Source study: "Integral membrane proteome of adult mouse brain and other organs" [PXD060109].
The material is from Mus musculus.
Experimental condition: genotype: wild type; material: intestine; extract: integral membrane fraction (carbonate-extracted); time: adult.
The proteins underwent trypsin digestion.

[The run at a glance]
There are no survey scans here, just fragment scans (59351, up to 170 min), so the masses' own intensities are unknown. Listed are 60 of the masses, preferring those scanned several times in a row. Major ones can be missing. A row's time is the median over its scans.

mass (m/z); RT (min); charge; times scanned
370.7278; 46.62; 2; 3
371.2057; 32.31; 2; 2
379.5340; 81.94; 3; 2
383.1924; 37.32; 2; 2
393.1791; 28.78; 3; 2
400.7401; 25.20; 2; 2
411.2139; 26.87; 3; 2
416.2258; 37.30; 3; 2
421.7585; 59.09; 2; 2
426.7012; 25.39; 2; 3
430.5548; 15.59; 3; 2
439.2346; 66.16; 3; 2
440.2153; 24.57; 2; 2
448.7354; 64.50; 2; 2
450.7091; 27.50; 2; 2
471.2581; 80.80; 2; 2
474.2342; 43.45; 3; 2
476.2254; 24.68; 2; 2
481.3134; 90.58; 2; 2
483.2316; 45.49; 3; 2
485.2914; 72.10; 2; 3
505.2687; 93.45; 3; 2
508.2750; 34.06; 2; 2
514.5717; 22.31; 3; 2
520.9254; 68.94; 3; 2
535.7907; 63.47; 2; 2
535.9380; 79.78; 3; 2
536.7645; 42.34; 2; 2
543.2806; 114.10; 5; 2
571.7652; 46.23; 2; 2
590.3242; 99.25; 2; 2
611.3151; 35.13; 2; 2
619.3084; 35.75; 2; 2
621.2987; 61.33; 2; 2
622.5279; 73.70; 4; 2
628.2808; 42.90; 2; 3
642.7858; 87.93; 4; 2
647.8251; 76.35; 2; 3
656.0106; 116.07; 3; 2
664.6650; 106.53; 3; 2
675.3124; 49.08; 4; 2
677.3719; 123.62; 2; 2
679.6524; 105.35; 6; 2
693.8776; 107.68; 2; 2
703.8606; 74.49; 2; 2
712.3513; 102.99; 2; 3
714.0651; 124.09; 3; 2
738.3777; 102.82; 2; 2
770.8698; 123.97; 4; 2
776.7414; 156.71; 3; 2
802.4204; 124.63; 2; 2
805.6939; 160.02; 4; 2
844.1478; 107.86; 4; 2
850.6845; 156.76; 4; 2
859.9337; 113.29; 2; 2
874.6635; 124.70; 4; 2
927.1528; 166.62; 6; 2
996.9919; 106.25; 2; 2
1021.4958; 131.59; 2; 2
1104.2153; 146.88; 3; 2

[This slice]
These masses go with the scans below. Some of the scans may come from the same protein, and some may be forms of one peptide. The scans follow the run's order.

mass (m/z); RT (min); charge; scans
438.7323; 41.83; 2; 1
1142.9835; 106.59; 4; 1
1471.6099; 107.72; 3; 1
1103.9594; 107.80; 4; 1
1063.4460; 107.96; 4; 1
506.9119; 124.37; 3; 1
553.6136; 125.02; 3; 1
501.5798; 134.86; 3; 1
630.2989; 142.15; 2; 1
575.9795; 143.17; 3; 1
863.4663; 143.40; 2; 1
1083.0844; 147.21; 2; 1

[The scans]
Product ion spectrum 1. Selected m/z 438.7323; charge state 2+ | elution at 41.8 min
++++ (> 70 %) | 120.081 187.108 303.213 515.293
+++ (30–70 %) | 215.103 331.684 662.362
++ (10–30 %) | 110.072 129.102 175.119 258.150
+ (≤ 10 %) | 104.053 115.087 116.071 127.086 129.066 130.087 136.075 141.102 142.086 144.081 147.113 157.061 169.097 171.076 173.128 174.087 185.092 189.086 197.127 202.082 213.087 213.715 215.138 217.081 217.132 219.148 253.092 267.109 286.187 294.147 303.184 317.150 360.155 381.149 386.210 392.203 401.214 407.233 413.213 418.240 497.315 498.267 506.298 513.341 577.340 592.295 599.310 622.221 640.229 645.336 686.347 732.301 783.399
Top hit: DVFPDKR
ID confidence: very strong
Lower-ranked matches: none
Ions assigned:
m/z 120.081: imm. F
m/z 175.119: y1
m/z 185.092: int PD-CO
m/z 187.108: a2
m/z 213.087: int PD
m/z 215.103: b2
m/z 258.150: y4^2
m/z 286.187: y2-NH3
m/z 303.213: y2
m/z 331.684: y5^2
m/z 360.155: int FPD
m/z 401.214: y3-NH3
m/z 418.240: y3
m/z 498.267: y4-NH3
m/z 515.293: y4
m/z 645.336: y5-NH3
m/z 662.362: y5

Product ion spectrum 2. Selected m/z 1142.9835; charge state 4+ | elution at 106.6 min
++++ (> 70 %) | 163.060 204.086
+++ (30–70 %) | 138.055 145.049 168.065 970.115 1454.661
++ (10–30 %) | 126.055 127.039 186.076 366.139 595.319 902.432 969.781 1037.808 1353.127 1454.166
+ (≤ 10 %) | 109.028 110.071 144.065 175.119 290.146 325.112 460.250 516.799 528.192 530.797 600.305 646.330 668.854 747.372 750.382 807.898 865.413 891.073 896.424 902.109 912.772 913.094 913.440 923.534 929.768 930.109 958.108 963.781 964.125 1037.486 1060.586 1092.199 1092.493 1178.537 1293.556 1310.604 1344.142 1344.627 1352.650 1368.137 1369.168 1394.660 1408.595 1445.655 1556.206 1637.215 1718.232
Top hit: GDTVARPLLHEFYDDN[Glycan:HexNAc2Hex9]NTWGIDR
ID confidence: strong
Lower-ranked matches: none
Ions assigned:
m/z 110.071: imm. H
m/z 138.055: HexNAc fragment oxonium
m/z 144.065: HexNAc fragment oxonium
m/z 168.065: HexNAc-2H2O oxonium
m/z 175.119: y1
m/z 186.076: HexNAc-H2O oxonium
m/z 204.086: HexNAc oxonium
m/z 290.146: y2
m/z 366.139: HexHexNAc oxonium
m/z 460.250: y4
m/z 528.192: Hex2HexNAc oxonium
m/z 530.797: b10^2
m/z 595.319: b11^2
m/z 600.305: b6
m/z 646.330: y5
m/z 668.854: b12^2
m/z 747.372: y6
m/z 750.382: b13^2
m/z 807.898: b14^2
m/z 865.413: b15^2
m/z 923.534: b9
m/z 969.781: Y1^3
m/z 970.115: Y1^3 M+1
m/z 1037.486: Y2^3
m/z 1060.586: b10
m/z 1352.650: Y0^2
m/z 1454.166: Y1^2
m/z 1454.661: Y1^2 M+1

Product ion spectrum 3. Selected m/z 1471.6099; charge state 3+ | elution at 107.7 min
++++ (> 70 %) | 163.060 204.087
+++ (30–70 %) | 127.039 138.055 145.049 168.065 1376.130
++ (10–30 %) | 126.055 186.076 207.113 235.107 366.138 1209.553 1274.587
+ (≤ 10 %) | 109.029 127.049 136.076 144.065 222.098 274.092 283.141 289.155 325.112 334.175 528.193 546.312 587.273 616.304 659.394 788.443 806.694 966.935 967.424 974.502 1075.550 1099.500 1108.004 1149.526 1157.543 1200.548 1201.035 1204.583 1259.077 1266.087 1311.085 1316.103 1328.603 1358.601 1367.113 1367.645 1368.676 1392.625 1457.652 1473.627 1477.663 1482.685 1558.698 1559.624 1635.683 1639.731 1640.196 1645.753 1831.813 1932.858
Top hit: AYVPN[Glycan:HexNAc2Hex9]ATWYDYETGEELGWRK
ID confidence: strong
Lower-ranked matches: none
Ions assigned:
m/z 136.076: imm. Y
m/z 138.055: HexNAc fragment oxonium
m/z 144.065: HexNAc fragment oxonium
m/z 168.065: HexNAc-2H2O oxonium
m/z 186.076: HexNAc-H2O oxonium
m/z 204.087: HexNAc oxonium
m/z 207.113: a2
m/z 235.107: b2
m/z 283.141: int PNA
m/z 334.175: b3
m/z 366.138: HexHexNAc oxonium
m/z 528.193: Hex2HexNAc oxonium
m/z 546.312: y4
m/z 616.304: b6
m/z 659.394: y5
m/z 788.443: y6
m/z 966.935: y15^2
m/z 974.502: y8
m/z 1075.550: y9
m/z 1099.500: y18-NH3^2
m/z 1108.004: y18^2
m/z 1157.543: y19^2
m/z 1204.583: y10
m/z 1274.587: Y0^2
m/z 1367.645: y11
m/z 1376.130: Y1^2
m/z 1473.627: b12
m/z 1477.663: Y2^2
m/z 1482.685: y12
m/z 1558.698: Y3^2
m/z 1639.731: Y4^2
m/z 1645.753: y13
m/z 1831.813: y14
m/z 1932.858: y15

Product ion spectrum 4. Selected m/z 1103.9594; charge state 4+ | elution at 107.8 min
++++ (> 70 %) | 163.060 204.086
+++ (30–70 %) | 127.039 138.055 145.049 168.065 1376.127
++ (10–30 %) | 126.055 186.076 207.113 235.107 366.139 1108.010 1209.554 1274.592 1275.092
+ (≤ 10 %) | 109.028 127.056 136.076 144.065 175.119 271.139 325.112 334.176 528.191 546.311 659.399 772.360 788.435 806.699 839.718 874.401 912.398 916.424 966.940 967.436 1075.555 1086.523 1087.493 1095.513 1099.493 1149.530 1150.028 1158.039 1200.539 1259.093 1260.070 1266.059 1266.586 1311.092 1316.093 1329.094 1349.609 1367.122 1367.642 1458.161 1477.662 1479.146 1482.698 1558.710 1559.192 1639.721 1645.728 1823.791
Top hit: AYVPN[Glycan:HexNAc2Hex9]ATWYDYETGEELGWRK
ID confidence: strong
Lower-ranked matches: none
Ions assigned:
m/z 136.076: imm. Y
m/z 138.055: HexNAc fragment oxonium
m/z 144.065: HexNAc fragment oxonium
m/z 168.065: HexNAc-2H2O oxonium
m/z 186.076: HexNAc-H2O oxonium
m/z 204.086: HexNAc oxonium
m/z 207.113: a2
m/z 235.107: b2
m/z 334.176: b3
m/z 366.139: HexHexNAc oxonium
m/z 528.191: Hex2HexNAc oxonium
m/z 546.311: y4
m/z 659.399: y5
m/z 788.435: y6
m/z 916.424: y14^2
m/z 966.940: y15^2
m/z 967.436: y15^2 M+1
m/z 1075.555: y9
m/z 1099.493: y18-NH3^2
m/z 1108.010: y18^2
m/z 1274.592: Y0^2
m/z 1275.092: Y0^2 M+1
m/z 1367.642: y11
m/z 1376.127: Y1^2
m/z 1477.662: Y2^2
m/z 1482.698: y12
m/z 1558.710: Y3^2
m/z 1639.721: Y4^2
m/z 1645.728: y13

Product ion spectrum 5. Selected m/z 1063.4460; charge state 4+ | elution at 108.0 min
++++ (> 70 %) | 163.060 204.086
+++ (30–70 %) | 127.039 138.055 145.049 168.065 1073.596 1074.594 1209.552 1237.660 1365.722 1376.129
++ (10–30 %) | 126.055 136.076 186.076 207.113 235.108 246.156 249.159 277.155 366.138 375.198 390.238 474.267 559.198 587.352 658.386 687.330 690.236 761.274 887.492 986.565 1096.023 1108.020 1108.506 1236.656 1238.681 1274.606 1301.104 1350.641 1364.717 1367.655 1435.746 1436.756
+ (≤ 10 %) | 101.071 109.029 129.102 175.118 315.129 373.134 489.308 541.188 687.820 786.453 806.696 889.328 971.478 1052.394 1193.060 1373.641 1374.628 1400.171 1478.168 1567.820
Top hit: unidentified

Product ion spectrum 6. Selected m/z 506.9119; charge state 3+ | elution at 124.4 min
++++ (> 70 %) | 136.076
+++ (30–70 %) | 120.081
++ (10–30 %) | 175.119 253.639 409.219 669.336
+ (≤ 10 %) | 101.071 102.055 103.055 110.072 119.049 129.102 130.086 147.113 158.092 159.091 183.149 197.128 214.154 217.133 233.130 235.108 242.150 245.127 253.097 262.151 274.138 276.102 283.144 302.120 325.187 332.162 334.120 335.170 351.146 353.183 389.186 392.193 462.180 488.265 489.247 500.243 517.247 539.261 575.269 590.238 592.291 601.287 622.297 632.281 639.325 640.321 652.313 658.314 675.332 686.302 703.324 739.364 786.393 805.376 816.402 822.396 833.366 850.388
Top hit: WM[Oxidation]QLGAFYPFSR
ID confidence: very strong
Lower-ranked matches: none
Ions assigned:
m/z 101.071: imm. Q
m/z 120.081: imm. F
m/z 136.076: imm. Y
m/z 158.092: y1-NH3
m/z 159.091: imm. W
m/z 175.119: y1
m/z 214.154: int QL-CO
m/z 235.108: int FS
m/z 242.150: int QL
m/z 245.127: y2-NH3
m/z 253.639: y4^2
m/z 262.151: y2
m/z 276.102: int M[Oxidation]Q
m/z 332.162: int PFS
m/z 334.120: b2
m/z 335.170: y5^2
m/z 389.186: int M[Oxidation]QL
m/z 392.193: y3-NH3
m/z 409.219: y3
m/z 462.180: b3
m/z 488.265: y4-H2O
m/z 489.247: y4-NH3
m/z 575.269: b4
m/z 632.281: b5
m/z 639.325: b6-CH4SO
m/z 652.313: y5-NH3
m/z 658.314: y11-NH3^2
m/z 669.336: y5
m/z 675.332: a6
m/z 686.302: b6-NH3
m/z 703.324: b6
m/z 786.393: b7-CH4SO
m/z 816.402: y6
m/z 822.396: a7
m/z 833.366: b7-NH3
m/z 850.388: b7

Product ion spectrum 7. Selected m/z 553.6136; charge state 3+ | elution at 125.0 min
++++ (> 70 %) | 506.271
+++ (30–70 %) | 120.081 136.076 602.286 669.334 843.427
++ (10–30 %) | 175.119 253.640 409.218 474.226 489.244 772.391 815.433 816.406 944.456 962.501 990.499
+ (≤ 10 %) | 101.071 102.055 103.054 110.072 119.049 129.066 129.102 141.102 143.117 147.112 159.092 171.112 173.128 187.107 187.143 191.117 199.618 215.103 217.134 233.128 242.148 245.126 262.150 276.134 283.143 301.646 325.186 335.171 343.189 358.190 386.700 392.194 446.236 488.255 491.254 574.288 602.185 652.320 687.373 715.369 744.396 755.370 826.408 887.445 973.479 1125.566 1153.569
Compared with scan 6, the neutral mass is about 140.11 Da heavier. Shared peaks include scan 6's y1, y2, y3, y4^2, y5, y5^2 and y6. Moved by the same mass: that scan's b2 to 474.226 (b3 here), b3 to 602.286 (b4 here), b4 to 715.369 (b5 here), b5 to 772.391 (b6 here), b6 to 843.427 (b7 here).
Top hit: RWMQLGAFYPFSR
ID confidence: very strong
Lower-ranked matches: none
Ions assigned:
m/z 101.071: imm. Q
m/z 120.081: imm. F
m/z 129.066: int GA
m/z 136.076: imm. Y
m/z 143.117: int LG-CO
m/z 159.092: imm. W
m/z 171.112: int LG
m/z 175.119: y1
m/z 242.148: int QL
m/z 245.126: y2-NH3
m/z 253.640: y4^2
m/z 262.150: y2
m/z 276.134: int GAF
m/z 301.646: b4^2
m/z 335.171: y5^2
m/z 343.189: b2
m/z 358.190: b5^2
m/z 386.700: b6^2
m/z 392.194: y3-NH3
m/z 409.218: y3
m/z 446.236: a3
m/z 474.226: b3
m/z 488.255: y4-H2O
m/z 489.244: y4-NH3
m/z 506.271: y4
m/z 574.288: a4
m/z 602.286: b4
m/z 669.334: y5
m/z 687.373: a5
m/z 715.369: b5
m/z 744.396: a6
m/z 755.370: b6-NH3
m/z 772.391: b6
m/z 815.433: a7
m/z 816.406: y6
m/z 826.408: b7-NH3
m/z 843.427: b7
m/z 887.445: y7
m/z 944.456: y8
m/z 962.501: a8
m/z 973.479: b8-NH3
m/z 990.499: b8
m/z 1125.566: a9
m/z 1153.569: b9

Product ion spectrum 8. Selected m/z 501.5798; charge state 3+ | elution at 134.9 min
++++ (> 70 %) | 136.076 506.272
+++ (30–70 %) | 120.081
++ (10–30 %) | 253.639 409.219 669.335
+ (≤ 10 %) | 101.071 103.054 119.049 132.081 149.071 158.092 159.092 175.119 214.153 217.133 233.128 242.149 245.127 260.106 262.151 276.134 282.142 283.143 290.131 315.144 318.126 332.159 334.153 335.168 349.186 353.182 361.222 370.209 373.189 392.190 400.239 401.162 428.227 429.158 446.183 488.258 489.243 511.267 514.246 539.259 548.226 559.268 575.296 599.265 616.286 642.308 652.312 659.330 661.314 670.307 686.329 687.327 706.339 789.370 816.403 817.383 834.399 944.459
Compared with scan 6, the neutral mass is about 16.00 Da lighter. Shared peaks include scan 6's y1, y2, y3, y4^2, y5, y5^2 and y6. Shifted by that mass: scan 6's b2 to 318.126, b3 to 446.183, b4 to 559.268, b5 to 616.286, b6 to 687.327.
Top hit: WMQLGAFYPFSR
ID confidence: very strong
Lower-ranked matches: none
Ions assigned:
m/z 101.071: imm. Q
m/z 120.081: imm. F
m/z 136.076: imm. Y
m/z 158.092: y1-NH3
m/z 159.092: imm. W
m/z 175.119: y1
m/z 214.153: int QL-CO
m/z 242.149: int QL
m/z 245.127: y2-NH3
m/z 253.639: y4^2
m/z 260.106: int MQ
m/z 262.151: y2
m/z 276.134: int GAF
m/z 290.131: a2
m/z 318.126: b2
m/z 332.159: int PFS
m/z 335.168: y5^2
m/z 370.209: int QLGA
m/z 373.189: int MQL
m/z 392.190: y3-NH3
m/z 409.219: y3
m/z 429.158: b3-NH3
m/z 446.183: b3
m/z 488.258: y4-H2O
m/z 489.243: y4-NH3
m/z 506.272: y4
m/z 559.268: b4
m/z 599.265: b5-NH3
m/z 616.286: b5
m/z 652.312: y5-NH3
m/z 659.330: a6
m/z 669.335: y5
m/z 670.307: b6-NH3
m/z 687.327: b6
m/z 816.403: y6
m/z 834.399: b7
m/z 944.459: y8

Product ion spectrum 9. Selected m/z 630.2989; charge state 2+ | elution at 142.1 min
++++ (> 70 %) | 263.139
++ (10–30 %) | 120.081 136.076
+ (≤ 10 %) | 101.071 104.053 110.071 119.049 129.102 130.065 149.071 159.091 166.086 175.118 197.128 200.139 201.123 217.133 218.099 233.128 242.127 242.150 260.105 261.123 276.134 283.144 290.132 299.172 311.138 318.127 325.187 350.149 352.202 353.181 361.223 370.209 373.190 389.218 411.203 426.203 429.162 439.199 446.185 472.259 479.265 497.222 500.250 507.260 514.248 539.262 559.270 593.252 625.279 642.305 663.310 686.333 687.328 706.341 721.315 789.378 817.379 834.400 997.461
Compared with scan 8, the neutral mass is about 243.13 Da lighter. The peaks in common include that scan's b2, b3, b4, b6 and b7. Moved by the same mass: scan 8's y3 to 166.086 (y1 here), y4 to 263.139 (y2 here), y5 to 426.203 (y3 here).
Top hit: WMQLGAFYPF
ID confidence: very strong
Lower-ranked matches: none
Ions assigned:
m/z 101.071: imm. Q
m/z 104.053: imm. M
m/z 120.081: imm. F
m/z 136.076: imm. Y
m/z 159.091: imm. W
m/z 166.086: y1
m/z 233.128: int YP-CO
m/z 242.150: int QL
m/z 260.105: int MQ
m/z 261.123: int YP
m/z 263.139: y2
m/z 276.134: int GAF
m/z 283.144: int FY-CO
m/z 290.132: a2
m/z 299.172: int QLG
m/z 311.138: int FY
m/z 318.127: b2
m/z 370.209: int QLGA
m/z 373.190: int MQL
m/z 389.218: int LGAF
m/z 426.203: y3
m/z 429.162: b3-NH3
m/z 439.199: int GAFY
m/z 446.185: b3
m/z 559.270: b4
m/z 687.328: b6
m/z 834.400: b7
m/z 997.461: b8

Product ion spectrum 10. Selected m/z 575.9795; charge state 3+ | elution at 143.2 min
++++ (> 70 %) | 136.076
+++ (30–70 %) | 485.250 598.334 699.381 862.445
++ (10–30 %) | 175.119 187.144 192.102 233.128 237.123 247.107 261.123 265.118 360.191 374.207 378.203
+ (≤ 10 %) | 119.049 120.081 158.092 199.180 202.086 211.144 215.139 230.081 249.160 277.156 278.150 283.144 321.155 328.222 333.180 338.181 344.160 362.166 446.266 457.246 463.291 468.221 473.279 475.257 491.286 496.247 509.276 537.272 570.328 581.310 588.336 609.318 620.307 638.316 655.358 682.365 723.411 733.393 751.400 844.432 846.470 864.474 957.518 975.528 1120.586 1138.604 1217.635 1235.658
Top hit: YTLLPYLYTLFYR
ID confidence: very strong
Lower-ranked matches: none
Ions assigned:
m/z 120.081: imm. F
m/z 136.076: imm. Y
m/z 158.092: y1-NH3
m/z 175.119: y1
m/z 187.144: int TL-CO
m/z 211.144: int LP
m/z 215.139: int TL
m/z 233.128: int PY-CO
m/z 237.123: a2
m/z 247.107: b2-H2O
m/z 249.160: int YL-CO
m/z 261.123: int PY
m/z 265.118: b2
m/z 277.156: int YL
m/z 321.155: y2-NH3
m/z 328.222: int TLL
m/z 338.181: y2
m/z 360.191: b3-H2O
m/z 374.207: int LPY
m/z 378.203: b3
m/z 463.291: a4
m/z 468.221: y3-NH3
m/z 473.279: b4-H2O
m/z 485.250: y3
m/z 491.286: b4
m/z 537.272: int PYLY
m/z 570.328: b5-H2O
m/z 581.310: y4-NH3
m/z 588.336: b5
m/z 598.334: y4
m/z 609.318: y9-H2O^2
m/z 638.316: int PYLYT
m/z 699.381: y5
m/z 723.411: a6
m/z 733.393: b6-H2O
m/z 751.400: b6
m/z 844.432: y6-H2O
m/z 846.470: b7-H2O
m/z 862.445: y6
m/z 957.518: y7-H2O
m/z 975.528: y7
m/z 1120.586: y8-H2O
m/z 1217.635: y9-H2O

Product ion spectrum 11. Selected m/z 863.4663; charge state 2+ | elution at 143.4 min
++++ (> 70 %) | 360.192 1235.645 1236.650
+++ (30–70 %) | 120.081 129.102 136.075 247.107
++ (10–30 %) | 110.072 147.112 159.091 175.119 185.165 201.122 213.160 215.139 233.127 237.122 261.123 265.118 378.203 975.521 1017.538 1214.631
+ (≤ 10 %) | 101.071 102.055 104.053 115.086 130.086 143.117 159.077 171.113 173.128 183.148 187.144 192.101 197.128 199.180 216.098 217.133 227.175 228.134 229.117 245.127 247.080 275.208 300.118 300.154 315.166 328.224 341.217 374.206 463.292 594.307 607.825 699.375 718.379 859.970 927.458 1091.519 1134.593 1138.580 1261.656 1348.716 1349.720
Same neutral mass as scan 10, at another charge and at about the same time. Shared peaks include scan 10's b2, b3, y1, y5 and y7.
Top hit: YTLLPYLYTLFYR
ID confidence: very strong
Lower-ranked matches: none
Ions assigned:
m/z 120.081: imm. F
m/z 136.075: imm. Y
m/z 175.119: y1
m/z 187.144: int TL-CO
m/z 197.128: int TL-H2O
m/z 199.180: int LL-CO
m/z 215.139: int TL
m/z 227.175: int LL
m/z 233.127: int PY-CO
m/z 237.122: a2
m/z 247.107: b2-H2O
m/z 261.123: int PY
m/z 265.118: b2
m/z 328.224: int TLL
m/z 360.192: b3-H2O
m/z 374.206: int LPY
m/z 378.203: b3
m/z 699.375: y5
m/z 975.521: y7
m/z 1138.580: y8
m/z 1235.645: y9
m/z 1236.650: y9 M+1
m/z 1348.716: y10
m/z 1349.720: y10 M+1

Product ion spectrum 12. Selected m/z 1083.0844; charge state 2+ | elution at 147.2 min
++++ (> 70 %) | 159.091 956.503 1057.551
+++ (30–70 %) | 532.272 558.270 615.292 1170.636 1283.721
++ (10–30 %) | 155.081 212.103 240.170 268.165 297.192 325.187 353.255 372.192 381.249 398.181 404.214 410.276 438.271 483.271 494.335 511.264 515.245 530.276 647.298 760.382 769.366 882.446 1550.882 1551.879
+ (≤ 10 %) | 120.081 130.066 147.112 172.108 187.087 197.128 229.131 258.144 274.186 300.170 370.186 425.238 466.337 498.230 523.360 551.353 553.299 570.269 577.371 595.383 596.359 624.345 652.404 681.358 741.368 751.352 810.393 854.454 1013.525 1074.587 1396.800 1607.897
Top hit: [Gln->pyro-Glu]-QFLWGPGLLITPVLDQGAEK
ID confidence: very strong
Lower-ranked matches: none
Ions assigned:
m/z 120.081: imm. F
m/z 147.112: y1
m/z 155.081: int GP
m/z 159.091: imm. W
m/z 197.128: int PV
m/z 212.103: int GPG
m/z 258.144: y2-H2O
m/z 268.165: int PGL
m/z 300.170: int LW
m/z 325.187: int GPGL
m/z 372.192: b3
m/z 381.249: int PGLL
m/z 398.181: int WGPG
m/z 404.214: y4
m/z 425.238: int PVLD
m/z 494.335: int PGLLI
m/z 515.245: y5-NH3
m/z 530.276: a4
m/z 532.272: y5
m/z 553.299: int PVLDQ
m/z 558.270: b4
m/z 595.383: int PGLLIT
m/z 615.292: b5
m/z 647.298: y6
m/z 741.368: a7
m/z 751.352: b7-H2O
m/z 760.382: y7
m/z 769.366: b7
m/z 854.454: a8
m/z 882.446: b8
m/z 956.503: y9
m/z 1057.551: y10
m/z 1170.636: y11
m/z 1283.721: y12
m/z 1396.800: y13
m/z 1550.882: y15
m/z 1551.879: y15 M+1
m/z 1607.897: y16

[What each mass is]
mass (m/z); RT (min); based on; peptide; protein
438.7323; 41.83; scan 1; DVFPDKR; Mgam
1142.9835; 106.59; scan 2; GDTVARPLLHEFYDDN[Glycan:HexNAc2Hex9]NTWGIDR; Mgam
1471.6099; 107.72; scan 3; AYVPN[Glycan:HexNAc2Hex9]ATWYDYETGEELGWRK; Mgam
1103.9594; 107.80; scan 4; AYVPN[Glycan:HexNAc2Hex9]ATWYDYETGEELGWRK; Mgam
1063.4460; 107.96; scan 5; unknown; -
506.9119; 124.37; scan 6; WM[Oxidation]QLGAFYPFSR; Mgam
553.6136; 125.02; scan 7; RWMQLGAFYPFSR; Mgam
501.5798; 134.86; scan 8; WMQLGAFYPFSR; Mgam
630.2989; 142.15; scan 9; WMQLGAFYPF; Mgam
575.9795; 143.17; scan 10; YTLLPYLYTLFYR; Mgam
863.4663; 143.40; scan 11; YTLLPYLYTLFYR; Mgam
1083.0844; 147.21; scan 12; [Gln->pyro-Glu]-QFLWGPGLLITPVLDQGAEK; Mgam

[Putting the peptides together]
- Scans 1, 2, 3, 4, 6, 7, 8, 9, 10, 11 and 12: 8 peptides of Sucrase-isomaltase, intestinal (Mgam, A0A571BF69). These scans cover residues 574-580, 646-658, 691-703, 708-750 and 753-773 of its 3616 residues.